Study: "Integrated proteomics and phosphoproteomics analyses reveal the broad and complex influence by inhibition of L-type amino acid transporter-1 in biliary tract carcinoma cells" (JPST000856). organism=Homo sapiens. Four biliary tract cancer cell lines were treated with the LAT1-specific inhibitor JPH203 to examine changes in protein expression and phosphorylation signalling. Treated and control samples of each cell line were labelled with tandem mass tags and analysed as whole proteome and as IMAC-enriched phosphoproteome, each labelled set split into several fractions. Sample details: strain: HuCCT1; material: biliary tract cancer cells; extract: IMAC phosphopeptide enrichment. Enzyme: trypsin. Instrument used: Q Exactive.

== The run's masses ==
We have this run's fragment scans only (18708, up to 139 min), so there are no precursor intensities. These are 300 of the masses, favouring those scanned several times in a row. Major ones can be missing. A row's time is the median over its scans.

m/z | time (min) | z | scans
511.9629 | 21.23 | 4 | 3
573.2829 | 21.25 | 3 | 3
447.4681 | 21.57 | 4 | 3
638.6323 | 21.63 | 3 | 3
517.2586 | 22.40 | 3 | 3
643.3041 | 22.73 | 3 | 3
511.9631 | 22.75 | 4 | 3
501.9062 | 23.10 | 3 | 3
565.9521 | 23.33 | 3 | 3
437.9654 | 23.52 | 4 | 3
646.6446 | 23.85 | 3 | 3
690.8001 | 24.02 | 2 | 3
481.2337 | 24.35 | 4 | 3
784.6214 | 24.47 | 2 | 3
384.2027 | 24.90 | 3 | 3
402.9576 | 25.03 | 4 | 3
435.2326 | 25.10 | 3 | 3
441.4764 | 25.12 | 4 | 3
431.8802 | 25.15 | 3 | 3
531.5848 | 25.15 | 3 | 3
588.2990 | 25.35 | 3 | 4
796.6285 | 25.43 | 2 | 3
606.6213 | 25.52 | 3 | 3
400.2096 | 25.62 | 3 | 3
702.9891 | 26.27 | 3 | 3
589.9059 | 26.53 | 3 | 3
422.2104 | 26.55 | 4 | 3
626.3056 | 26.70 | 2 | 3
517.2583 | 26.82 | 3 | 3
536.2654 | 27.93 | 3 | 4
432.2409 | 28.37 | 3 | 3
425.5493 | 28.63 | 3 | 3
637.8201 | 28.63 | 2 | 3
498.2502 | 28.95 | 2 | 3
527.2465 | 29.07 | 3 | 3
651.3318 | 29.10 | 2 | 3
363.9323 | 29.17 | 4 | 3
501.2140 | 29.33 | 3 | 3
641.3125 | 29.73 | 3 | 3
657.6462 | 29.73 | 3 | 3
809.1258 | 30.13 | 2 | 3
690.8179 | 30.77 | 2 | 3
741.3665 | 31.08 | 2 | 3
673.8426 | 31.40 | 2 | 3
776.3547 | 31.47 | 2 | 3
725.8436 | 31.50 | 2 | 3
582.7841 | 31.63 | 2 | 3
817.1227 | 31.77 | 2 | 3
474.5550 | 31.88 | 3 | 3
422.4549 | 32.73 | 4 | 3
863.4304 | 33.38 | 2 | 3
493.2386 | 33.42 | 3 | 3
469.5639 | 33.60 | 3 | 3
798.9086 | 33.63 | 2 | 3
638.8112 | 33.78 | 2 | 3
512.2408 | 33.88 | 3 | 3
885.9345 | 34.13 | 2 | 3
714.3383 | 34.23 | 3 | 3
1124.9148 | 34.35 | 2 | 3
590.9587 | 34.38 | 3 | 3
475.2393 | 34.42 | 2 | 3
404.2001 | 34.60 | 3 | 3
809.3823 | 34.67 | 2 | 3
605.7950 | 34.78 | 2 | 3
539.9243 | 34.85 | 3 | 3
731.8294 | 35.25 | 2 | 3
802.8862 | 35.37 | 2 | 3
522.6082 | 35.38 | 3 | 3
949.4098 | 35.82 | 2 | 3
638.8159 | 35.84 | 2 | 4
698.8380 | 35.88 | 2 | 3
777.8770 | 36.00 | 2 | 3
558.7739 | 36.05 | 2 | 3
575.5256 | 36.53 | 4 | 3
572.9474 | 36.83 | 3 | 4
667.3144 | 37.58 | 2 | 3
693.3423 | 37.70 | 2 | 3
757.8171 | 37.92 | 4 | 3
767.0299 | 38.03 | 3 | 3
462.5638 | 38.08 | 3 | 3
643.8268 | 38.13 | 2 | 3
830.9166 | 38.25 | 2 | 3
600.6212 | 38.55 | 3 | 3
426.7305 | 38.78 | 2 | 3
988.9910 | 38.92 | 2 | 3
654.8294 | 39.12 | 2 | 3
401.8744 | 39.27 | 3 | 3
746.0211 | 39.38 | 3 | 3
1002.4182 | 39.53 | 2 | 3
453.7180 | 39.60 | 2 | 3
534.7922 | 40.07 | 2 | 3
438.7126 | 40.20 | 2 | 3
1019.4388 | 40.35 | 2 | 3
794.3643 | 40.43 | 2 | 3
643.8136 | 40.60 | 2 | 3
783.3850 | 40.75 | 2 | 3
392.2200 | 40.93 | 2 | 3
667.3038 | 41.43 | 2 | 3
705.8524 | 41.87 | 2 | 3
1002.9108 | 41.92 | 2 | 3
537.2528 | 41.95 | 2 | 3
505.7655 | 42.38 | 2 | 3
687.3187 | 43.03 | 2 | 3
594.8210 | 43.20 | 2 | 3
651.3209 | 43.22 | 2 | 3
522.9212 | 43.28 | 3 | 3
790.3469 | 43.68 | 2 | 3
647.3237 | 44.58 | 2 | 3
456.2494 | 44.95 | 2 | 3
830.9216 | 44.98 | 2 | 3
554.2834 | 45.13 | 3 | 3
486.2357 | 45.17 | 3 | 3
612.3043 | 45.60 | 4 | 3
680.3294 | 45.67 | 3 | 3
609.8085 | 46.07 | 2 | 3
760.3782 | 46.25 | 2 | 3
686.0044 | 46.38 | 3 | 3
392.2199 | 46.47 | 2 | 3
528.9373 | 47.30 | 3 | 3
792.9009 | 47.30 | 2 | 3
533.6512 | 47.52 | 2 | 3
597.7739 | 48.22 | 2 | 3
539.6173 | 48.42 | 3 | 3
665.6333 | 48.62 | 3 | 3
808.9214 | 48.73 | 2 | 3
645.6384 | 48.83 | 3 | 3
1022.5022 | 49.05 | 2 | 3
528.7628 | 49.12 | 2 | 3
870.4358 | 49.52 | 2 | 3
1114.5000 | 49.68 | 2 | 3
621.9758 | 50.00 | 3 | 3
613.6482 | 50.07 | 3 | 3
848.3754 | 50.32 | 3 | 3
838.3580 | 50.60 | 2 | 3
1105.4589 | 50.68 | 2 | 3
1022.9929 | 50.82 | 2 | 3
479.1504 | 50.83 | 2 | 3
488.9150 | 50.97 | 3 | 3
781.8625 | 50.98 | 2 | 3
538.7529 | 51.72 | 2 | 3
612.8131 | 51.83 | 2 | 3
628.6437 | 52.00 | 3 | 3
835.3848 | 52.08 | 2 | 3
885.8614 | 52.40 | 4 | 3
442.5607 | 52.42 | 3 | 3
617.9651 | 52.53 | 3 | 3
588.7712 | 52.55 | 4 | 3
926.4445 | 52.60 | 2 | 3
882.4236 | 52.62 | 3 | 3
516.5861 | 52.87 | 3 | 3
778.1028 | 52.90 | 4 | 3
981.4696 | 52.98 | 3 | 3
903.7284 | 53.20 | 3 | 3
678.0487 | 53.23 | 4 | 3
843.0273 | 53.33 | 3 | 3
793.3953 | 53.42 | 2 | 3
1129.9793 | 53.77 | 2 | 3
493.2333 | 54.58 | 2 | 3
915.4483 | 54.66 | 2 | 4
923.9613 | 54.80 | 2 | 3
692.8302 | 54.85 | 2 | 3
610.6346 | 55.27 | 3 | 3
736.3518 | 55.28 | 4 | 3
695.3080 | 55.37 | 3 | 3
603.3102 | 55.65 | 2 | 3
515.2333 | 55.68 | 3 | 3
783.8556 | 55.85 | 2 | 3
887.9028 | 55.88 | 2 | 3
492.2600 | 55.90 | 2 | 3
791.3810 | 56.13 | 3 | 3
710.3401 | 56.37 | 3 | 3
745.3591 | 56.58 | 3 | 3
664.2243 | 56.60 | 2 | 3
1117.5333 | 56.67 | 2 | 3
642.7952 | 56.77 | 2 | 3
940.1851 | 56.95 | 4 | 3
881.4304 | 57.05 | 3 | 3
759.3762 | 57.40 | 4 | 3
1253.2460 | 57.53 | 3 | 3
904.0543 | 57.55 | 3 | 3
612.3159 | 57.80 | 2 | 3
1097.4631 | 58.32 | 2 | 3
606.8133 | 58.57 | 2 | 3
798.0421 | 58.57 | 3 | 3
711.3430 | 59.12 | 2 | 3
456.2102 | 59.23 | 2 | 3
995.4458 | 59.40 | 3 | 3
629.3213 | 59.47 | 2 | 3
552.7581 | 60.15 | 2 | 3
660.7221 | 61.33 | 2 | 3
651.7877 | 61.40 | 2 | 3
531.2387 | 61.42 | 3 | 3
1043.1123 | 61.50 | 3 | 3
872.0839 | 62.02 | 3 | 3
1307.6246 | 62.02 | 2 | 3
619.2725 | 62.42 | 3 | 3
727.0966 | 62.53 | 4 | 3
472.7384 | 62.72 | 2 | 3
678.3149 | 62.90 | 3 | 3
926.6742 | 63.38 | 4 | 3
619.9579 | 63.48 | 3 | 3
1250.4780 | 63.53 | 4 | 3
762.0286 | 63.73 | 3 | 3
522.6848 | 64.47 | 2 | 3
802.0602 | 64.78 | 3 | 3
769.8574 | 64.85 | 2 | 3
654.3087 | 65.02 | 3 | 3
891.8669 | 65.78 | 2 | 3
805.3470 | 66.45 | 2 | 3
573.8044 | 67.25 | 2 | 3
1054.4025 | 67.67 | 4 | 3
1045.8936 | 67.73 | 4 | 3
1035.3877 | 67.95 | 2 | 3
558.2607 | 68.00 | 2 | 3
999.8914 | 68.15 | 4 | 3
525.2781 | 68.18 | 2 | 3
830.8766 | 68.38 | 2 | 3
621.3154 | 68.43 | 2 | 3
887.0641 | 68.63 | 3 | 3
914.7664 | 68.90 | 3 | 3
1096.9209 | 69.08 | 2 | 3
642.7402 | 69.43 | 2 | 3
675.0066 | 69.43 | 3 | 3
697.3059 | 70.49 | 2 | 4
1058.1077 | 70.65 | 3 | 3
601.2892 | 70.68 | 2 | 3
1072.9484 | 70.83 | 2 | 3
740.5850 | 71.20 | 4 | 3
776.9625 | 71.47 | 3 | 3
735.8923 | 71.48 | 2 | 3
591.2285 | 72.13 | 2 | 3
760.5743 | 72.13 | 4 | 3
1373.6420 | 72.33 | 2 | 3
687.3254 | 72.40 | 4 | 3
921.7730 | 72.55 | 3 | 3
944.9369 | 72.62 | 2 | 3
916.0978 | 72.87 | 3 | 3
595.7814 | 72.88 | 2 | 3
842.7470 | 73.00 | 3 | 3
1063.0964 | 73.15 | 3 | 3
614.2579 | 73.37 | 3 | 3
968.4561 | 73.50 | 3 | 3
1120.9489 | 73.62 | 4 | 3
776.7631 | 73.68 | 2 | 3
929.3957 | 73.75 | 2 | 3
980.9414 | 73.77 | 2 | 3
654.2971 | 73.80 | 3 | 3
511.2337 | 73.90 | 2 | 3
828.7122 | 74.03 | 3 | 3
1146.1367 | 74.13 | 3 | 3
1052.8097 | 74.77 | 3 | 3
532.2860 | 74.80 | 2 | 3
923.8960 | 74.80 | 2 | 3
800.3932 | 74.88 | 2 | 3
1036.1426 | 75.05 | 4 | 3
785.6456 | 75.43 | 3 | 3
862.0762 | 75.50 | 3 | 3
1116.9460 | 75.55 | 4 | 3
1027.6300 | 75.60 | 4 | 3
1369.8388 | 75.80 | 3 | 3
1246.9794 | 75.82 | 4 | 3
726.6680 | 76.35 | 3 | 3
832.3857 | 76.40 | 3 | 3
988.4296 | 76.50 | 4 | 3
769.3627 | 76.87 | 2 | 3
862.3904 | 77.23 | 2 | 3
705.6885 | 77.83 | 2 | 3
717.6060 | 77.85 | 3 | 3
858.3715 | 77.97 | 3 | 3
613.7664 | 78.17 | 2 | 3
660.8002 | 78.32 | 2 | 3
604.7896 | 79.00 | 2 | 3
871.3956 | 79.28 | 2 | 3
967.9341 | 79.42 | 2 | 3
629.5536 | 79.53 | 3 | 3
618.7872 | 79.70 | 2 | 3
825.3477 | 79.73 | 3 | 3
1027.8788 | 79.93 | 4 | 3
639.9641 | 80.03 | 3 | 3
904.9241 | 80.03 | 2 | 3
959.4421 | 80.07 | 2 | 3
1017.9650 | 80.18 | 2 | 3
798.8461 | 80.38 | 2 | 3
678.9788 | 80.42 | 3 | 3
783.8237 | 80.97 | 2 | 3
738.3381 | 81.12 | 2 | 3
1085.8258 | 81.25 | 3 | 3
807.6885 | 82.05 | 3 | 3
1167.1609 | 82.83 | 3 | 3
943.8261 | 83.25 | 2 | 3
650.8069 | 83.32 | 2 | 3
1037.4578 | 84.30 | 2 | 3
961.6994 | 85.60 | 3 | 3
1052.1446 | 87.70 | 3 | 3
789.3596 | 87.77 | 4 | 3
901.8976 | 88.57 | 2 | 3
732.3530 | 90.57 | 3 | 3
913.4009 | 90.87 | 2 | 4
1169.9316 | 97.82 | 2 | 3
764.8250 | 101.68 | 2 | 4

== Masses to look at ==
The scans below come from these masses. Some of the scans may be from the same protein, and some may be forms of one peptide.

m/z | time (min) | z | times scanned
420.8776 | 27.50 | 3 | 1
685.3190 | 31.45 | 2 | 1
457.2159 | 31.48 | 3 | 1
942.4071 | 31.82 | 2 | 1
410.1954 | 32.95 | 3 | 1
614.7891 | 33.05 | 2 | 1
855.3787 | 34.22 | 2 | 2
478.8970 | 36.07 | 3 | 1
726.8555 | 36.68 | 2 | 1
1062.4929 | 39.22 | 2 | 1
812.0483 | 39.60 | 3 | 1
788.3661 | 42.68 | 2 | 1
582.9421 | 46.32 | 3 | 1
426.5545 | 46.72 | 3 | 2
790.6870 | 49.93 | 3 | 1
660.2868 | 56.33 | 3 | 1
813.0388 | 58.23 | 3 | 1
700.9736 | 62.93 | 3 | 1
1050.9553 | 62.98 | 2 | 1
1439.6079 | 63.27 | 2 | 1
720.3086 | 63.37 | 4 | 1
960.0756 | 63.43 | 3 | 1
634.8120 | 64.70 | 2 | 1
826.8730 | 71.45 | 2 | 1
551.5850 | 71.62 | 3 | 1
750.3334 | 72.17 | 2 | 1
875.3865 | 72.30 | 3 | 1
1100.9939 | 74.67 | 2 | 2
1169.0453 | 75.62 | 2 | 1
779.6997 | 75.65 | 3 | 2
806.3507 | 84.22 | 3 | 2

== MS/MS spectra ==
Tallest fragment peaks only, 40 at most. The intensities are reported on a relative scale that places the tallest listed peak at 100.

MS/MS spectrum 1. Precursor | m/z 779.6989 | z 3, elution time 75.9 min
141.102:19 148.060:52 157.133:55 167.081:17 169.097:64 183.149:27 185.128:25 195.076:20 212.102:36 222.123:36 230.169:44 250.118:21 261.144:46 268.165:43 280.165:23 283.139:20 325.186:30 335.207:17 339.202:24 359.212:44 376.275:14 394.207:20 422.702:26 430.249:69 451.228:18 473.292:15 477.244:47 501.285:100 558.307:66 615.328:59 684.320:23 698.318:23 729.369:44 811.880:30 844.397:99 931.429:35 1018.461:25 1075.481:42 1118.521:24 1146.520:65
Peptide call: (tmt)-EAAGGNDSSGATS(ph)PINPAVALE
Chance of being right: 95%
Could also be: -
Assignments: 141.102 (int PA-CO), 148.060 (y1), 157.133 (int AL-CO), 169.097 (int PA), 185.128 (int AL), 212.102 (int NP), 230.169 (whole tag), 261.144 (y2), 268.165 (int PAV), 283.139 (int NPA), 325.186 (int PIN), 339.202 (int PAVA), 359.212 (b1), 430.249 (b2), 473.292 (a3), 501.285 (b3), 558.307 (b4), 615.328 (b5), 729.369 (b6), 844.397 (b7), 931.429 (b8), 1018.461 (b9), 1075.481 (b10), 1118.521 (a11), 1146.520 (b11)

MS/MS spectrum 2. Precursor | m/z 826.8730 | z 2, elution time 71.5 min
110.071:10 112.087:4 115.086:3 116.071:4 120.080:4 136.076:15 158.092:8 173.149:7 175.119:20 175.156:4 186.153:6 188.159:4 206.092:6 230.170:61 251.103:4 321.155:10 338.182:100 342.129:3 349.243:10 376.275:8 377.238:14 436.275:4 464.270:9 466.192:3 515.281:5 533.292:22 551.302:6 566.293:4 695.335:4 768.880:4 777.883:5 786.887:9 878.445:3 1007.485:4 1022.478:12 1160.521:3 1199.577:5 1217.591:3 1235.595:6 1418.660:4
Peptide call: (tmt)-FSS(ph)PTEELDYR
Chance of being right: 95%
Could also be: -
Assignments: 112.087 (Imm-R-NH3), 120.080 (Imm-F), 136.076 (Imm-Y), 158.092 (y1-NH3), 175.119 (y1), 230.170 (whole tag), 321.155 (y2-NH3), 338.182 (y2), 349.243 (a1), 377.238 (b1), 436.275 (a2), 464.270 (b2), 533.292 (b3-H3PO4), 566.293 (y4), 695.335 (y5), 777.883 (precursor-H3PO4^2), 1022.478 (y8), 1217.591 (b9-H3PO4)

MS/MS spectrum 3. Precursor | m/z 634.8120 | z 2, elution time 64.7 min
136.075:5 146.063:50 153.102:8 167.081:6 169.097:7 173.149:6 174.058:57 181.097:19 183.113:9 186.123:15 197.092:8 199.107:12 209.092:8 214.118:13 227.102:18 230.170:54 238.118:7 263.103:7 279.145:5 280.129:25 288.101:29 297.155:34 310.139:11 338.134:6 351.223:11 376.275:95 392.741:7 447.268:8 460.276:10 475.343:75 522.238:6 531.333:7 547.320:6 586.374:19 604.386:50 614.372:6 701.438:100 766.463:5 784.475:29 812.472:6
Peptide call: (ac)-MNVT(ph)PEVK(tmt)
Chance of being right: 99%
Could also be: -
Assignments: 146.063 (a1), 174.058 (b1), 186.123 (int NV-CO), 199.107 (int PE-CO), 209.092 (int PE-H2O), 214.118 (int NV), 227.102 (int PE), 230.170 (whole tag), 288.101 (b2), 351.223 (y4^2), 376.275 (y1), 392.741 (y5-H3PO4^2), 475.343 (y2), 586.374 (y3-H2O), 604.386 (y3), 701.438 (y4), 784.475 (y5-H3PO4)

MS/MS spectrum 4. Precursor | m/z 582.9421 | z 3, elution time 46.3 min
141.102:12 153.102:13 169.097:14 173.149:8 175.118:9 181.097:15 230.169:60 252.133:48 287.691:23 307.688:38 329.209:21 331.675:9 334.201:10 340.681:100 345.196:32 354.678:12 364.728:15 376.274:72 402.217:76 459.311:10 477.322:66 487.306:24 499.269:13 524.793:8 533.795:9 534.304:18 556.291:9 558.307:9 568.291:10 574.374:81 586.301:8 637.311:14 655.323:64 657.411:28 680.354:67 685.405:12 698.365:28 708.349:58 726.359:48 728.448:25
Peptide call: (tmt)-DGPSS(ph)APAT(ph)PTK(tmt)
Chance of being right: 95%
Could also be: (tmt)-DGPS(ph)SAPAT(ph)PTK(tmt) (prob. 5%)
Assignments, assuming the first: 141.102 (int AP-CO), 169.097 (int AP), 230.169 (whole tag), 287.691 (y3^2), 329.209 (y4-H3PO4^2), 345.196 (b1), 364.728 (y5-H3PO4^2), 376.274 (y1), 402.217 (b2), 459.311 (y2-H2O), 477.322 (y2), 499.269 (b3), 558.307 (a4), 568.291 (b4-H2O), 574.374 (y3), 586.301 (b4), 655.323 (b5-H3PO4), 657.411 (y4-H3PO4), 726.359 (b6-H3PO4), 728.448 (y5-H3PO4)

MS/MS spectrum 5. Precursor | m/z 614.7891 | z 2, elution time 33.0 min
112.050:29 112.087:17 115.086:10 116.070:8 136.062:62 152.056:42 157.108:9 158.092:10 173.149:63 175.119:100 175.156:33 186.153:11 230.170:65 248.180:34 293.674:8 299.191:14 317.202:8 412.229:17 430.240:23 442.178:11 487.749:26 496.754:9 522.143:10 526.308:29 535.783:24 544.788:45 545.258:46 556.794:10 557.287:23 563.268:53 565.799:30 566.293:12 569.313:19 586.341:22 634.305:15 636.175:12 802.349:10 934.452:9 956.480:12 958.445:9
Peptide call: (tmt)-S(ph)MDAPSRR
Chance of being right: 60%
Could also be: (tmt)-SMDAPS(ph)RR (prob. 30%)
Assignments, assuming the first: 112.087 (Imm-R-NH3), 157.108 (y1-H2O), 158.092 (y1-NH3), 175.119 (y1), 230.170 (whole tag), 293.674 (y5^2), 412.229 (int APSR), 430.240 (b2-H3PO4), 545.258 (b3-H3PO4), 565.799 (precursor-H3PO4^2), 569.313 (y5-NH3), 586.341 (y5), 956.480 (b7-H3PO4)

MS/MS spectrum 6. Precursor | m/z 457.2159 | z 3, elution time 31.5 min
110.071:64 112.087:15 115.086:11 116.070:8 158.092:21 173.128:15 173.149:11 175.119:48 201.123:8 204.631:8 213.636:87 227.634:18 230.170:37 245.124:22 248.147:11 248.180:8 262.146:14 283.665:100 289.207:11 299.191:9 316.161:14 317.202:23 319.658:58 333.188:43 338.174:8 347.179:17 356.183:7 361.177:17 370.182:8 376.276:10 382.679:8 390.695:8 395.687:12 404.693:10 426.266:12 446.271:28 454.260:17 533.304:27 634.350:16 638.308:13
Peptide call: (tmt)-SHS(ph)DTSIASR
Chance of being right: 99%
Could also be: -
Assignments: 110.071 (Imm-H), 112.087 (Imm-R-NH3), 158.092 (y1-NH3), 173.128 (int SI-CO), 175.119 (y1), 201.123 (int SI), 227.634 (b2^2), 230.170 (whole tag), 245.124 (y2-NH3), 262.146 (b3-H3PO4^2), 289.207 (a1), 316.161 (y3-NH3), 317.202 (b1), 319.658 (b4-H3PO4^2), 333.188 (y3), 370.182 (b5-H3PO4^2), 426.266 (a2), 446.271 (y4), 454.260 (b2), 533.304 (y5), 634.350 (y6), 638.308 (b4-H3PO4)

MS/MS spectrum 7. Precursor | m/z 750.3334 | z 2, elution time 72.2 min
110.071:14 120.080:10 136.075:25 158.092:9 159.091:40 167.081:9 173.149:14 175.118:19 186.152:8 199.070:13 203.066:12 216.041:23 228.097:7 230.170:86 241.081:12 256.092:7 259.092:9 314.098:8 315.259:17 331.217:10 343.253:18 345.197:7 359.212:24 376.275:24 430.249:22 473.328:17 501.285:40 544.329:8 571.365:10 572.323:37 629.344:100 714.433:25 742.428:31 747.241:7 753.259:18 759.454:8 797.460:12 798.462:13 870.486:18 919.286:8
Peptide call: (tmt)-EAAAGIQWS(ph)EE
Chance of being right: 99%
Could also be: -
Assignments: 159.091 (Imm-W), 230.170 (whole tag), 259.092 (y2-H2O), 331.217 (a1), 359.212 (b1), 430.249 (b2), 501.285 (b3), 544.329 (a4), 572.323 (b4), 629.344 (b5), 714.433 (a6), 742.428 (b6), 870.486 (b7)

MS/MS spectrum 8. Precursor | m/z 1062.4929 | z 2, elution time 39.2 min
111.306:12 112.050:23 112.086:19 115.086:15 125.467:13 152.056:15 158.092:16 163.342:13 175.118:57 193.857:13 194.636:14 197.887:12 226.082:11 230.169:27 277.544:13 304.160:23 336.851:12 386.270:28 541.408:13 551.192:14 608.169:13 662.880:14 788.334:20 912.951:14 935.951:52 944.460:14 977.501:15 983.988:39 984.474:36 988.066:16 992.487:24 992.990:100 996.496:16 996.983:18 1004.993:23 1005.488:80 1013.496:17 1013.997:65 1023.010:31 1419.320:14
Peptide call: unidentified

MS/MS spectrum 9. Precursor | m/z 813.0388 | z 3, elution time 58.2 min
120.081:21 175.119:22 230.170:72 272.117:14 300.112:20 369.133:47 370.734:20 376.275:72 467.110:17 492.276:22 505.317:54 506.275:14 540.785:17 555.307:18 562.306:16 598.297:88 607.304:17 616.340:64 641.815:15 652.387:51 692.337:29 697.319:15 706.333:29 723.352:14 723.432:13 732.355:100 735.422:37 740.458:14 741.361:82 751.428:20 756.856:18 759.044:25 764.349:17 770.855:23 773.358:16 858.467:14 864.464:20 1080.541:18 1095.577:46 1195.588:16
Peptide call: (tmt)-REGPVGGES(ph)DSEEM(ox)FEK(tmt)
Chance of being right: 95%
Could also be: -
Assignments: 120.081 (Imm-F), 230.170 (whole tag), 376.275 (y1), 505.317 (y2), 506.275 (b8^2), 540.785 (b9-H3PO4^2), 555.307 (b3-NH3), 598.297 (b10-H3PO4^2), 641.815 (b11-H3PO4^2), 652.387 (y3), 706.333 (b12-H3PO4^2), 735.422 (y4-CH4SO), 751.428 (b5-NH3), 770.855 (b13-H3PO4^2), 864.464 (y5-CH4SO), 1080.541 (y7-CH4SO), 1195.588 (b10-H3PO4)

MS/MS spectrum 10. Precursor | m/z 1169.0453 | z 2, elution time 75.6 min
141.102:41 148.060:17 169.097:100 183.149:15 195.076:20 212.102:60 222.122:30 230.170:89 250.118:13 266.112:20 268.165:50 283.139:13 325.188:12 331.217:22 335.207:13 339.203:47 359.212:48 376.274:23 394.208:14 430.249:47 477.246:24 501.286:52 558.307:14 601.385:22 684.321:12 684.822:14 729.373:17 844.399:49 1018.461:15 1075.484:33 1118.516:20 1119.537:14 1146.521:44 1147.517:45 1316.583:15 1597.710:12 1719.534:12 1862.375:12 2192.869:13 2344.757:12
The same neutral mass as scan 1, at another charge and at about the same time. Shared peaks include that scan's b3, b4, b6, b7, b9, b10, b11 and y1.
Peptide call: (tmt)-EAAGGNDSSGATS(ph)PINPAVALE
Chance of being right: 95%
Could also be: (tmt)-EAAGGNDSSGAT(ph)SPINPAVALE (prob. 5%)
Assignments, assuming the first: 148.060 (y1), 230.170 (whole tag), 268.165 (int PAV), 283.139 (int NPA), 325.188 (int PIN), 331.217 (a1), 339.203 (int PAVA), 359.212 (b1), 430.249 (b2), 501.286 (b3), 558.307 (b4), 729.373 (b6), 844.399 (b7), 1018.461 (b9), 1075.484 (b10), 1146.521 (b11), 1147.517 (b11 iso1), 1316.583 (b13-H3PO4)

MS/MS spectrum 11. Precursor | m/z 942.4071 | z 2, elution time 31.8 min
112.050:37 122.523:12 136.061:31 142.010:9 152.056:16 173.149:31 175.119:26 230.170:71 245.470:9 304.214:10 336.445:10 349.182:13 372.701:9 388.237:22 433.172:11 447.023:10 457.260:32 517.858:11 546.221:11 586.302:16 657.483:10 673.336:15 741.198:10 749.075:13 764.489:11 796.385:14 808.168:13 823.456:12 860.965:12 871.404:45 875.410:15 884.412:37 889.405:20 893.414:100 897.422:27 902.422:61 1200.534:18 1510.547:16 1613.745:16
Peptide call: not identified

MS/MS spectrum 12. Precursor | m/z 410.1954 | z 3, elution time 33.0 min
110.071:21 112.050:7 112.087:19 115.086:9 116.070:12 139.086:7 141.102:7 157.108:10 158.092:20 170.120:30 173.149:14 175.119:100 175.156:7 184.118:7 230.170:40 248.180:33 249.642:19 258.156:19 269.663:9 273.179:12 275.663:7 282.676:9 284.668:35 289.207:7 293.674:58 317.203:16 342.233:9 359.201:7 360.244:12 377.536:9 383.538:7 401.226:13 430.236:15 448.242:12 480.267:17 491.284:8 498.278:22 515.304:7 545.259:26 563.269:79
Peptide call: (tmt)-S(ph)MDAPSRR
Chance of being right: 90%
Could also be: (tmt)-SMDAPS(ph)RR (prob. 5%)
Assignments, assuming the first: 112.087 (Imm-R-NH3), 157.108 (y1-H2O), 158.092 (y1-NH3), 175.119 (y1), 230.170 (whole tag), 249.642 (y4-NH3^2), 258.156 (y4^2), 284.668 (y5-H2O^2), 293.674 (y5^2), 377.536 (precursor-H3PO4^3), 401.226 (y3-NH3), 430.236 (b2-H3PO4), 498.278 (y4-NH3), 515.304 (y4), 545.259 (b3-H3PO4)

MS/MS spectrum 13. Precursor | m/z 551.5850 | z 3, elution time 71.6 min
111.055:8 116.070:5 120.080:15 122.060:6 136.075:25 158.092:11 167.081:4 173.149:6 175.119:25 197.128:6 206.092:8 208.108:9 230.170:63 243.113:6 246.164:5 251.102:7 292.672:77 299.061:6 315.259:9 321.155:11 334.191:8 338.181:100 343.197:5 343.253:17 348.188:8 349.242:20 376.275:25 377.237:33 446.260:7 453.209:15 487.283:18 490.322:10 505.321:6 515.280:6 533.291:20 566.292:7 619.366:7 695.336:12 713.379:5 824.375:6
The same neutral mass as scan 2, at another charge and at about the same time. Recurring here: that scan's b1, y1, y2, y4 and y5.
Peptide call: (tmt)-FSS(ph)PTEELDYR
Chance of being right: 60%
Could also be: (tmt)-FS(ph)SPTEELDYR (prob. 35%)
Assignments, assuming the first: 120.080 (Imm-F), 136.075 (Imm-Y), 158.092 (y1-NH3), 175.119 (y1), 230.170 (whole tag), 321.155 (y2-NH3), 338.181 (y2), 349.242 (a1), 377.237 (b1), 446.260 (b2-H2O), 453.209 (y3), 533.291 (b3-H3PO4), 566.292 (y4), 695.336 (y5), 824.375 (y6)

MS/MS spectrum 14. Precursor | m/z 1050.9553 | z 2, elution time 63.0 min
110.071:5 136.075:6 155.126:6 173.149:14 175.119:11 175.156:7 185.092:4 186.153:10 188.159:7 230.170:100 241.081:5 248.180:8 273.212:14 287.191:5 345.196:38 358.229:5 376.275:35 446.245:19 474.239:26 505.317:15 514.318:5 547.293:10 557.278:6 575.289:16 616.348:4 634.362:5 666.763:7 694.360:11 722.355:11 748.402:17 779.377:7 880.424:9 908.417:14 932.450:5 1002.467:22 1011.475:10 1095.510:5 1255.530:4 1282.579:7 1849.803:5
Peptide call: (tmt)-DETFGEYS(ph)DNEEK(tmt)
Chance of being right: 99%
Could also be: -
Assignments: 136.075 (Imm-Y), 230.170 (whole tag), 345.196 (b1), 376.275 (y1), 446.245 (a2), 474.239 (b2), 505.317 (y2), 547.293 (a3), 557.278 (b3-H2O), 575.289 (b3), 616.348 (y3-H2O), 634.362 (y3), 694.360 (a4), 722.355 (b4), 748.402 (y4), 779.377 (b5), 880.424 (a6), 908.417 (b6), 932.450 (y6-H3PO4), 1095.510 (y7-H3PO4), 1255.530 (b9-H3PO4)

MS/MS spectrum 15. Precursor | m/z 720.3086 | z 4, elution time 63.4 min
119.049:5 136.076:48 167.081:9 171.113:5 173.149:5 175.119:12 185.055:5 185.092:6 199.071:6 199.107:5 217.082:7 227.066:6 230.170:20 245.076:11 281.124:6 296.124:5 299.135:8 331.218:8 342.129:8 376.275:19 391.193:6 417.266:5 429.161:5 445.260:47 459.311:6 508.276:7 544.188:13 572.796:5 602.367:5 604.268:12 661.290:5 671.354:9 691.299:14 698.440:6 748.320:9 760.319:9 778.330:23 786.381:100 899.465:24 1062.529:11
Peptide call: (tmt)-TNPEDIYPSNPTDDDVSSGSS(ph)SER
Chance of being right: 45%
Could also be: (tmt)-TNPEDIYPSNPTDDDVSSGS(ph)SSER (prob. 40%); none of these (prob. 15%)
Assignments, assuming the first: 136.076 (Imm-Y), 167.081 (int PS-H2O), 171.113 (int PT-CO), 175.119 (y1), 185.092 (int PS), 199.071 (int TD-H2O), 199.107 (int PT), 217.082 (int TD), 227.066 (int ED-H2O), 230.170 (whole tag), 245.076 (int ED), 281.124 (int PSN-H2O), 299.135 (int PSN), 331.218 (b1), 342.129 (int PED), 391.193 (y3), 417.266 (a2), 429.161 (int PTDD), 445.260 (b2), 544.188 (int PTDDD), 604.268 (y6-H3PO4), 671.354 (b4), 691.299 (y7-H3PO4), 778.330 (y8-H3PO4), 786.381 (b5), 899.465 (b6), 1062.529 (b7)

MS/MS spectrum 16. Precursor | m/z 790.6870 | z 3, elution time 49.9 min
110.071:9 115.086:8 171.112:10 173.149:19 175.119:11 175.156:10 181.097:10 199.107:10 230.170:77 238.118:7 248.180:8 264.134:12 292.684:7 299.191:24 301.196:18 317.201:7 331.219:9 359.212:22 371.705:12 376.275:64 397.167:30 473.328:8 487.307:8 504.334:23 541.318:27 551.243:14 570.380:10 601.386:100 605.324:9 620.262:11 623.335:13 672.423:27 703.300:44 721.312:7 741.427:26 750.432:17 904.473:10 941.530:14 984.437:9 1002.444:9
Peptide call: (tmt)-S(ph)PGST(ph)PTT(ph)PTSSQAPQK(tmt)
Chance of being right: 25%
Could also be: (tmt)-S(ph)PGS(ph)TPTT(ph)PTSSQAPQK(tmt) (prob. 20%); (tmt)-S(ph)PGST(ph)PTTPTS(ph)SQAPQK(tmt) (prob. 5%); none of these (prob. 50%)
Assignments, assuming the first: 171.112 (int PT-CO), 181.097 (int PT-H2O), 199.107 (int PT), 230.170 (whole tag), 292.684 (y3-NH3^2), 301.196 (y3^2), 376.275 (y1), 397.167 (b1), 487.307 (y2-NH3), 504.334 (y2), 551.243 (b3), 601.386 (y3), 620.262 (b4-H2O), 672.423 (y4), 721.312 (b5-H3PO4)

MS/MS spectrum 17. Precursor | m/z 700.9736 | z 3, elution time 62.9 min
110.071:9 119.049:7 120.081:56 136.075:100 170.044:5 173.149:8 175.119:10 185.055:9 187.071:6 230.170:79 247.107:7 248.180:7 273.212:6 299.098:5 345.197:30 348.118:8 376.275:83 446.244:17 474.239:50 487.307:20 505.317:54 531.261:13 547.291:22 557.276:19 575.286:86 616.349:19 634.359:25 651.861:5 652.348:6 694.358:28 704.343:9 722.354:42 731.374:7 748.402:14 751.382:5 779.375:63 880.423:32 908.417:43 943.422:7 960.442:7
Same neutral mass as scan 14, in a different charge state and at about the same time. The peaks in common include that scan's b3, b4, b5, b6, y1, y2, y3 and y4.
Peptide call: (tmt)-DETFGEYS(ph)DNEEK(tmt)
Chance of being right: 90%
Could also be: (tmt)-DETFGEY(ph)SDNEEK(tmt) (prob. 10%)
Assignments, assuming the first: 120.081 (Imm-F), 136.075 (Imm-Y), 187.071 (int GE), 230.170 (whole tag), 345.197 (b1), 376.275 (y1), 446.244 (a2), 474.239 (b2), 487.307 (y2-H2O), 505.317 (y2), 547.291 (a3), 557.276 (b3-H2O), 575.286 (b3), 616.349 (y3-H2O), 634.359 (y3), 694.358 (a4), 704.343 (b4-H2O), 722.354 (b4), 731.374 (y4-NH3), 748.402 (y4), 751.382 (a5), 779.375 (b5), 880.423 (a6), 908.417 (b6)

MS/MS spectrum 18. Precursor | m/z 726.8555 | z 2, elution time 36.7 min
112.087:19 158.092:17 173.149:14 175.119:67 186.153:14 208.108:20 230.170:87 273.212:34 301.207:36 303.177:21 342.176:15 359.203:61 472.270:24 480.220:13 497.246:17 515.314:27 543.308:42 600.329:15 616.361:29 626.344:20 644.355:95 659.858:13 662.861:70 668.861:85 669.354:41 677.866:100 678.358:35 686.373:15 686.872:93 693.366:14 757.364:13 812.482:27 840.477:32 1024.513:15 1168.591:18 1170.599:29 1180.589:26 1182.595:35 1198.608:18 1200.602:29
Peptide call: (tmt)-AGGGATPVSS(ph)PSR
Chance of being right: 90%
Could also be: (tmt)-AGGGATPVS(ph)SPSR (prob. 10%)
Assignments, assuming the first: 112.087 (Imm-R-NH3), 158.092 (y1-NH3), 175.119 (y1), 230.170 (whole tag), 273.212 (a1), 301.207 (b1), 342.176 (y3-NH3), 359.203 (y3), 472.270 (b4), 515.314 (a5), 543.308 (b5), 616.361 (a6), 626.344 (b6-H2O), 644.355 (b6), 677.866 (precursor-H3PO4^2), 812.482 (a8), 840.477 (b8)

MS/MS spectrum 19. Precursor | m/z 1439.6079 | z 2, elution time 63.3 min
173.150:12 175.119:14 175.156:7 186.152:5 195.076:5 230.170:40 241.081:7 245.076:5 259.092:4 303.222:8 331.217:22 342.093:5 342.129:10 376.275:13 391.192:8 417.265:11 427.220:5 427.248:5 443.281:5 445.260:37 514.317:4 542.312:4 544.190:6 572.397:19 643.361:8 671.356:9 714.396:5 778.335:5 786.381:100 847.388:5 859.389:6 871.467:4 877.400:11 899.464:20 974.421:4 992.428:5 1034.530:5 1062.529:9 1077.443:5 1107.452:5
Peptide call: (tmt)-TNPEDIYPSNPTDDDVSSGSS(ph)SER
Chance of being right: 30%
Could also be: (tmt)-TNPEDIYPSNPTDDDVS(ph)SGSSSER (prob. 20%); (tmt)-TNPEDIYPSNPTDDDVSS(ph)GSSSER (prob. 20%); (tmt)-TNPEDIYPSNPTDDDVSSGS(ph)SSER (prob. 20%)
Assignments, assuming the first: 175.119 (y1), 230.170 (whole tag), 245.076 (int ED), 303.222 (a1), 331.217 (b1), 342.129 (int PED), 391.192 (y3), 417.265 (a2), 427.248 (b2-H2O), 445.260 (b2), 514.317 (a3), 542.312 (b3), 544.190 (int PTDDD), 643.361 (a4), 671.356 (b4), 778.335 (y8-H3PO4), 786.381 (b5), 871.467 (a6), 877.400 (y9-H3PO4), 899.464 (b6), 992.428 (y10-H3PO4), 1034.530 (a7), 1062.529 (b7), 1107.452 (y11-H3PO4)

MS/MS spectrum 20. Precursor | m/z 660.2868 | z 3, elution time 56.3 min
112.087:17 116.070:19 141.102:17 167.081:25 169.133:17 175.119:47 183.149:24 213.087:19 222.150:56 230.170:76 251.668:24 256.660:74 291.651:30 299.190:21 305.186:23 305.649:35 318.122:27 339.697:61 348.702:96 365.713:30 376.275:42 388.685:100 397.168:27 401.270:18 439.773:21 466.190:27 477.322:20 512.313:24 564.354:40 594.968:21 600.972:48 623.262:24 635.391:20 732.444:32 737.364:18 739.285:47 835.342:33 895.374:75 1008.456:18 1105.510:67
Peptide call: (tmt)-GRS(ph)PS(ph)PIGVGSEMC(cam)R
Chance of being right: 99%
Could also be: -
Assignments: 112.087 (Imm-R-NH3), 175.119 (y1), 222.150 (b2^2), 230.170 (whole tag), 256.660 (b3-H3PO4^2), 305.186 (b4-H3PO4^2), 305.649 (b3^2), 318.122 (y2-NH3), 388.685 (b5-H3PO4^2), 466.190 (y3), 512.313 (b3-H3PO4), 739.285 (y6), 895.374 (y8), 1008.456 (y9), 1105.510 (y10)

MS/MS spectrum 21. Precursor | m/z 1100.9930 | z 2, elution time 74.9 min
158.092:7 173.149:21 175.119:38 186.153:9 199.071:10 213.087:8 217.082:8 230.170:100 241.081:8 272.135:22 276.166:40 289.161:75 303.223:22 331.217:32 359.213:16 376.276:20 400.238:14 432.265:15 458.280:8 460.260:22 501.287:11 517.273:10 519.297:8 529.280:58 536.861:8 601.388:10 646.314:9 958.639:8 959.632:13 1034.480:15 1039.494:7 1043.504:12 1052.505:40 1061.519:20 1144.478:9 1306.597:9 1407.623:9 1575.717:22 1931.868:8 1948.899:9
Peptide call: (tmt)-TES(ph)PATAAETASEELDNR
Chance of being right: 90%
Could also be: -
Assignments: 158.092 (y1-NH3), 175.119 (y1), 199.071 (int SE-H2O), 217.082 (int SE), 230.170 (whole tag), 272.135 (y2-NH3), 289.161 (y2), 303.223 (a1), 331.217 (b1), 432.265 (a2), 460.260 (b2), 517.273 (y4), 529.280 (b3-H3PO4), 646.314 (y5), 1034.480 (y9)

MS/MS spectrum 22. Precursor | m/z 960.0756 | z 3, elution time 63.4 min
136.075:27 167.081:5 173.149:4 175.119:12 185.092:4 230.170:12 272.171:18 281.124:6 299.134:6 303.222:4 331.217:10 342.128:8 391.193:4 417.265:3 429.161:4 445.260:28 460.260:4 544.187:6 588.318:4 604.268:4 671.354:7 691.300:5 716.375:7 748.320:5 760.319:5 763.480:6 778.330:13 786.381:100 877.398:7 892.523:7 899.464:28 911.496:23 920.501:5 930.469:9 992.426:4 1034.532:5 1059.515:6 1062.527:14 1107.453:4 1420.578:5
Peptide call: (tmt)-TNPEDIYPSNPTDDDVSSGSS(ph)SER
Chance of being right: 55%
Could also be: (tmt)-TNPEDIYPSNPTDDDVSSGS(ph)SSER (prob. 35%); (tmt)-TNPEDIYPSNPTDDDVSS(ph)GSSSER (prob. 5%)
Assignments, assuming the first: 136.075 (Imm-Y), 167.081 (int PS-H2O), 175.119 (y1), 185.092 (int PS), 230.170 (whole tag), 281.124 (int PSN-H2O), 299.134 (int PSN), 303.222 (a1), 331.217 (b1), 342.128 (int PED), 391.193 (y3), 417.265 (a2), 429.161 (int PTDD), 445.260 (b2), 544.187 (int PTDDD), 604.268 (y6-H3PO4), 671.354 (b4), 691.300 (y7-H3PO4), 778.330 (y8-H3PO4), 786.381 (b5), 877.398 (y9-H3PO4), 899.464 (b6), 992.426 (y10-H3PO4), 1034.532 (a7), 1062.527 (b7), 1107.453 (y11-H3PO4), 1420.578 (y14-H3PO4)

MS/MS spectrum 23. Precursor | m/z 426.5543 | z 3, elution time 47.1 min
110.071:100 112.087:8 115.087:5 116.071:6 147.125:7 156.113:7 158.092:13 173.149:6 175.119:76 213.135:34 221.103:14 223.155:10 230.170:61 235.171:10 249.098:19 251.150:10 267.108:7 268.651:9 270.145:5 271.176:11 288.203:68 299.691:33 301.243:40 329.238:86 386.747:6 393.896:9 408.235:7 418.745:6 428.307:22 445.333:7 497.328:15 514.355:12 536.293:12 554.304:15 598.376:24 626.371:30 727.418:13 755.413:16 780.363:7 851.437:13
Peptide call: (tmt)-VVS(ph)EEHLR
Chance of being right: 99%
Could also be: -
Assignments: 110.071 (Imm-H), 112.087 (Imm-R-NH3), 158.092 (y1-NH3), 175.119 (y1), 213.135 (y3^2), 223.155 (int HL-CO), 230.170 (whole tag), 249.098 (int EH-H2O), 251.150 (int HL), 267.108 (int EH), 268.651 (y4-H2O^2), 271.176 (y2-NH3), 288.203 (y2), 301.243 (a1), 329.238 (b1), 393.896 (precursor-H3PO4^3), 408.235 (y3-NH3), 428.307 (b2), 497.328 (b3-H3PO4), 536.293 (y4-H2O), 554.304 (y4), 626.371 (b4-H3PO4), 755.413 (b5-H3PO4), 851.437 (y7-H3PO4)

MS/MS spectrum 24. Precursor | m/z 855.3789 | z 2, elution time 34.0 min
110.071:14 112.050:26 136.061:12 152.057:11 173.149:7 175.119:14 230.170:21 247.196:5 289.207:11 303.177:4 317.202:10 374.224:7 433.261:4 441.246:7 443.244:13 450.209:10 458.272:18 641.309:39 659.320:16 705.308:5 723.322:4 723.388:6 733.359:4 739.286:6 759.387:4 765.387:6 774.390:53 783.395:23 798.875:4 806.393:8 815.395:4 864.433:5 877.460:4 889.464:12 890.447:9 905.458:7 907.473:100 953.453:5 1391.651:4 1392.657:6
Peptide call: (tmt)-SGS(ph)M(ox)DPSGAHPSVR
Chance of being right: 99%
Could also be: -
Assignments: 110.071 (Imm-H), 175.119 (y1), 230.170 (whole tag), 289.207 (a1), 317.202 (b1), 374.224 (b2), 441.246 (y4-NH3), 443.244 (b3-H3PO4), 450.209 (int PSGAH), 458.272 (y4), 705.308 (b5-H3PO4), 723.388 (y7), 739.286 (b5-CH4SO), 806.393 (precursor-H3PO4^2), 889.464 (y9-H2O), 890.447 (y9-NH3), 907.473 (y9)

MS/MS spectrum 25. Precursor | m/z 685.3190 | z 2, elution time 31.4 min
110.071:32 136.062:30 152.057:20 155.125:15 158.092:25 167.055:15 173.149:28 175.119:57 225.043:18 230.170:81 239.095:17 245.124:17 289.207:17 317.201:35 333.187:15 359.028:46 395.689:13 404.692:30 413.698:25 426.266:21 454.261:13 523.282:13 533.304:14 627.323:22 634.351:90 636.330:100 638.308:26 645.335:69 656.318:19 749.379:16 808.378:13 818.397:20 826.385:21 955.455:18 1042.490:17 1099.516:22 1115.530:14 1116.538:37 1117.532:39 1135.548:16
Same neutral mass as scan 6, in a different charge state and at about the same time. The peaks in common include scan 6's b1, b2, y1, y3, y5 and y6.
Peptide call: (tmt)-SHS(ph)DTSIASR
Chance of being right: 99%
Could also be: -
Assignments: 110.071 (Imm-H), 158.092 (y1-NH3), 175.119 (y1), 230.170 (whole tag), 245.124 (y2-NH3), 289.207 (a1), 317.201 (b1), 333.187 (y3), 413.698 (b6-H3PO4^2), 426.266 (a2), 454.261 (b2), 523.282 (b3-H3PO4), 533.304 (y5), 634.351 (y6), 636.330 (precursor-H3PO4^2), 638.308 (b4-H3PO4), 749.379 (y7), 818.397 (y8-H3PO4), 826.385 (b6-H3PO4), 955.455 (y9-H3PO4)

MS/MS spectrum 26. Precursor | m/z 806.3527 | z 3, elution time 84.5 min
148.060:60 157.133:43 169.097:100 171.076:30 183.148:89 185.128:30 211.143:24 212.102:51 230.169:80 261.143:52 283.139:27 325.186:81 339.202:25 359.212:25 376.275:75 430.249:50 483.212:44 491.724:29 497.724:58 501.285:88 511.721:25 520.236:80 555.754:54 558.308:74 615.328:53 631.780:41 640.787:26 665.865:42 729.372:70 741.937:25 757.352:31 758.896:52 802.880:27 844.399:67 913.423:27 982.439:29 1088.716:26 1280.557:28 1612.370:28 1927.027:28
Peptide call: (tmt)-EAAGGNDSS(ph)GATS(ph)PINPAVALE
Chance of being right: 35%
Could also be: (tmt)-EAAGGNDS(ph)SGATS(ph)PINPAVALE (prob. 30%); (tmt)-EAAGGNDS(ph)S(ph)GATSPINPAVALE (prob. 10%); (tmt)-EAAGGNDSSGAT(ph)S(ph)PINPAVALE (prob. 5%); none of these (prob. 20%)
Assignments, assuming the first: 148.060 (y1), 230.169 (whole tag), 261.143 (y2), 283.139 (int NPA), 325.186 (int PIN), 339.202 (int PAVA), 359.212 (b1), 430.249 (b2), 501.285 (b3), 558.308 (b4), 615.328 (b5), 729.372 (b6), 844.399 (b7), 913.423 (b8-H2O)

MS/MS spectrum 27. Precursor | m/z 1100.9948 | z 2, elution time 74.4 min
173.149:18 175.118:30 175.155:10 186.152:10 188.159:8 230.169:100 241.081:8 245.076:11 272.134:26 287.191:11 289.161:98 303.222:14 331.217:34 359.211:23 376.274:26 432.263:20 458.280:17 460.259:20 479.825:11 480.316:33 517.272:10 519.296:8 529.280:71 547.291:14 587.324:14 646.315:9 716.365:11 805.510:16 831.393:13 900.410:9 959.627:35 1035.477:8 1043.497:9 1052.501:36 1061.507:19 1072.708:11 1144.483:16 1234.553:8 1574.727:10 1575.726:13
The same precursor as scan 21. Recurring here: scan 21's b1, b2, y1, y2, y4 and y5.
Peptide call: (tmt)-TES(ph)PATAAETASEELDNR
Chance of being right: 85%
Could also be: (tmt)-TESPAT(ph)AAETASEELDNR (prob. 5%)
Assignments, assuming the first: 175.118 (y1), 230.169 (whole tag), 272.134 (y2-NH3), 289.161 (y2), 303.222 (a1), 331.217 (b1), 432.263 (a2), 460.259 (b2), 517.272 (y4), 529.280 (b3-H3PO4), 646.315 (y5), 1234.553 (y11), 1574.727 (y15), 1575.726 (y15 iso1)

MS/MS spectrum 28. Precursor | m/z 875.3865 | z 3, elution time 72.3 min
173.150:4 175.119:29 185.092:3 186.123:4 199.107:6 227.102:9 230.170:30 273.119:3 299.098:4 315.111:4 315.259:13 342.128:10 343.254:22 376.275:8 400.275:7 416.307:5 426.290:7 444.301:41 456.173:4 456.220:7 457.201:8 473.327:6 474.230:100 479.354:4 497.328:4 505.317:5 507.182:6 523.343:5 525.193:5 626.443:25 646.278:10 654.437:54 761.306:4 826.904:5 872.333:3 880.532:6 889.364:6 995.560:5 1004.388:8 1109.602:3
Peptide call: (tmt)-LTPLPEDNS(ph)MNVDQDGDPSDR
Chance of being right: 99%
Could also be: -
Assignments: 175.119 (y1), 185.092 (int PS), 199.107 (int TP), 227.102 (int PE), 230.170 (whole tag), 273.119 (y2-NH3), 315.259 (a1), 342.128 (int PED), 343.254 (b1), 416.307 (a2), 426.290 (b2-H2O), 444.301 (b2), 456.173 (int PEDN), 456.220 (y4-H2O), 457.201 (y4-NH3), 474.230 (y4), 523.343 (b3-H2O), 626.443 (a4), 646.278 (y6), 654.437 (b4), 761.306 (y7), 872.333 (y8-NH3), 880.532 (b6), 889.364 (y8), 995.560 (b7), 1004.388 (y9), 1109.602 (b8)

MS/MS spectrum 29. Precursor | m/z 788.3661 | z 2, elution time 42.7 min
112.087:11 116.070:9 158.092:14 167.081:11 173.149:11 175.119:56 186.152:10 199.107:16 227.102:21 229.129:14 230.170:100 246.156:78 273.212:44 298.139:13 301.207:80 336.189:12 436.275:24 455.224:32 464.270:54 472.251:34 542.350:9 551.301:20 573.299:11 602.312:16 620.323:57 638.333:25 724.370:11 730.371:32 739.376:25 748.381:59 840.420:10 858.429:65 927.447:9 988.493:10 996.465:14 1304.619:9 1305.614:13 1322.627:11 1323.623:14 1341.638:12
Peptide call: (tmt)-AYSS(ph)PSTTPEAR
Chance of being right: 90%
Could also be: (tmt)-AYSSPS(ph)TTPEAR (prob. 5%)
Assignments, assuming the first: 112.087 (Imm-R-NH3), 158.092 (y1-NH3), 175.119 (y1), 199.107 (int TP), 227.102 (int PE), 229.129 (y2-NH3), 230.170 (whole tag), 246.156 (y2), 273.212 (a1), 298.139 (int PEA), 301.207 (b1), 436.275 (a2), 455.224 (y4-NH3), 464.270 (b2), 472.251 (y4), 551.301 (b3), 573.299 (y5), 620.323 (b4-H3PO4), 739.376 (precursor-H3PO4^2), 840.420 (y8-H2O), 858.429 (y8), 927.447 (y9-H3PO4)

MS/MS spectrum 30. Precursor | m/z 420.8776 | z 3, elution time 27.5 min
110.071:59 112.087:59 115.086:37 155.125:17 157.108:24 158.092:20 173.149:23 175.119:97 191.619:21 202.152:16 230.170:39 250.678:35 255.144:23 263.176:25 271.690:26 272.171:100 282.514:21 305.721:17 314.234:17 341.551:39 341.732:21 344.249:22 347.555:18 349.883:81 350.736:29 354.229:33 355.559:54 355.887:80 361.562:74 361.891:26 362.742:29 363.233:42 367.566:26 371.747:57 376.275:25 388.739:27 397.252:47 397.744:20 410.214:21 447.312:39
Peptide call: (tmt)-RRLS(ph)S(ph)PR
Chance of being right: 75%
Could also be: none of these (prob. 25%)
Assignments: 112.087 (Imm-R-NH3), 157.108 (y1-H2O), 158.092 (y1-NH3), 175.119 (y1), 230.170 (whole tag), 255.144 (y2-NH3), 263.176 (b2-NH3^2), 271.690 (b2^2), 272.171 (y2), 362.742 (b4-H3PO4^2)

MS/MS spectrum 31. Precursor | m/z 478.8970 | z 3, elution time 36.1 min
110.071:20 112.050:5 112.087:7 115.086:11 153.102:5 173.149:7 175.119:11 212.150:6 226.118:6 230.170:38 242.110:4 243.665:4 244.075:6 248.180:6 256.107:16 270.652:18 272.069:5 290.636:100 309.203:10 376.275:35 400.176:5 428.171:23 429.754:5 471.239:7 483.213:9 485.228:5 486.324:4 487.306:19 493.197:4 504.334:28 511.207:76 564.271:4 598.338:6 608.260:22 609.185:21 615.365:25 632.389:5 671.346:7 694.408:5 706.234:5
Peptide call: (tmt)-T(ph)NT(ph)PQQK(tmt)
Chance of being right: 55%
Could also be: none of these (prob. 45%)
Assignments: 230.170 (whole tag), 376.275 (y1), 486.324 (y2-H2O), 487.306 (y2-NH3), 504.334 (y2), 608.260 (b3-H3PO4), 615.365 (y3-NH3), 632.389 (y3), 706.234 (b3)

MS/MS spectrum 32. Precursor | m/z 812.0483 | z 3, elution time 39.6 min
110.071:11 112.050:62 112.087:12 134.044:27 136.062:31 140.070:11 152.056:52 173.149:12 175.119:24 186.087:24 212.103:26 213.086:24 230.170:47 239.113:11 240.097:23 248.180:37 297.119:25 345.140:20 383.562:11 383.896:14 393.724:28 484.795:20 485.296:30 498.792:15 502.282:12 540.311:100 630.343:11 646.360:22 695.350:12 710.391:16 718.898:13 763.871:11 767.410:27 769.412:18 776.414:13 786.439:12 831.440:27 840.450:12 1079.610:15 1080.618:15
Peptide call: unassigned

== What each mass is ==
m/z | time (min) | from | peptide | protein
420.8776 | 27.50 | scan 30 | (tmt)-RRLS(ph)S(ph)PR (uncertain) | PRP4K (or a close relative), if the peptide is right
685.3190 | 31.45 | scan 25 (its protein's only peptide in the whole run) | (tmt)-SHS(ph)DTSIASR | RUBCN (rests on one peptide)
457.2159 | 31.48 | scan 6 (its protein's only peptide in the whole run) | (tmt)-SHS(ph)DTSIASR | RUBCN (rests on one peptide)
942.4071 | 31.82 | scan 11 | unlabelled | -
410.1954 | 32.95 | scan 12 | (tmt)-S(ph)MDAPSRR (site uncertain) | U2SURP
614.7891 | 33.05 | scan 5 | (tmt)-S(ph)MDAPSRR (site uncertain) | U2SURP
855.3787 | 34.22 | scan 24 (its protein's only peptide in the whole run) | (tmt)-SGS(ph)M(ox)DPSGAHPSVR | KHDRBS1 (rests on one peptide)
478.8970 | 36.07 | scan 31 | (tmt)-T(ph)NT(ph)PQQK(tmt) (uncertain) | ZFHX3, if the peptide is right
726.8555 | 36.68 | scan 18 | (tmt)-AGGGATPVSS(ph)PSR (site uncertain) | MTCL1
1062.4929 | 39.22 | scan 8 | unlabelled | -
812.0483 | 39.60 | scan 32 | unlabelled | -
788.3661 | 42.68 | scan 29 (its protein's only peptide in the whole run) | (tmt)-AYSS(ph)PSTTPEAR (site uncertain) | SAMD4A (rests on one peptide)
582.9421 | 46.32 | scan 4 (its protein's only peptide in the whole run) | (tmt)-DGPSS(ph)APAT(ph)PTK(tmt) (site uncertain) | VCPIP1 (rests on one peptide)
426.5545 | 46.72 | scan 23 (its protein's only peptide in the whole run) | (tmt)-VVS(ph)EEHLR | CHIC1 (rests on one peptide)
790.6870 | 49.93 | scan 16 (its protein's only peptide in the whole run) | (tmt)-S(ph)PGST(ph)PTT(ph)PTSSQAPQK(tmt) (only a guess) | NUP214, if the peptide is right (rests on one peptide)
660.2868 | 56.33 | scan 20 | (tmt)-GRS(ph)PS(ph)PIGVGSEMC(cam)R | MTCL1
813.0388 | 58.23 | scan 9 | (tmt)-REGPVGGES(ph)DSEEM(ox)FEK(tmt) | MTCL1
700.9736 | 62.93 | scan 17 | (tmt)-DETFGEYS(ph)DNEEK(tmt) (site uncertain) | L1CAM (or a close relative)
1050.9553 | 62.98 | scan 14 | (tmt)-DETFGEYS(ph)DNEEK(tmt) | L1CAM (or a close relative)
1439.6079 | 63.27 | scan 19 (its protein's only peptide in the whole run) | (tmt)-TNPEDIYPSNPTDDDVSSGSS(ph)SER (site uncertain) | CD44 (rests on one peptide)
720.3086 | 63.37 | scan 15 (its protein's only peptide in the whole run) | (tmt)-TNPEDIYPSNPTDDDVSSGSS(ph)SER (site uncertain) | CD44 (rests on one peptide)
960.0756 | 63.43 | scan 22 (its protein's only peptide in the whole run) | (tmt)-TNPEDIYPSNPTDDDVSSGSS(ph)SER (site uncertain) | CD44 (rests on one peptide)
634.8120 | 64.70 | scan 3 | (ac)-MNVT(ph)PEVK(tmt) | GPATCH4
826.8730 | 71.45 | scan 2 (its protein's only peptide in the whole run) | (tmt)-FSS(ph)PTEELDYR | TACC2 (rests on one peptide)
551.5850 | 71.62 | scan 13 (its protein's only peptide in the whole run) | (tmt)-FSS(ph)PTEELDYR (site uncertain) | TACC2 (rests on one peptide)
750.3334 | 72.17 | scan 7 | (tmt)-EAAAGIQWS(ph)EE | NOP2
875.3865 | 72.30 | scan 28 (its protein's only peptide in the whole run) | (tmt)-LTPLPEDNS(ph)MNVDQDGDPSDR | PRKDC (rests on one peptide)
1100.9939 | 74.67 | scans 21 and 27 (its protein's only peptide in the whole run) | (tmt)-TES(ph)PATAAETASEELDNR | SMC4 (rests on one peptide)
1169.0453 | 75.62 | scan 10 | (tmt)-EAAGGNDSSGATS(ph)PINPAVALE (site uncertain) | L1CAM (or a close relative)
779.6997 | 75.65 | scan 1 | (tmt)-EAAGGNDSSGATS(ph)PINPAVALE | L1CAM (or a close relative)
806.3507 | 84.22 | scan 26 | (tmt)-EAAGGNDSS(ph)GATS(ph)PINPAVALE (only a guess) | L1CAM (or a close relative), if the peptide is right

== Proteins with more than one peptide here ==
- Scans 1, 10, 14 and 17: 2 peptides of Isoform 2 of Neural cell adhesion molecule L1 (L1CAM, P32004-2). These scans cover residues 1170-1182 and 1232-1253 of its 1253 residues. Each could also come from a close relative. Scan 26 may belong here too.
- Scans 9, 18 and 20: 3 peptides of Microtubule cross-linking factor 1 (MTCL1, Q9Y4B5). These scans cover residues 768-784, 1670-1682 and 1810-1824 of its 1905 residues.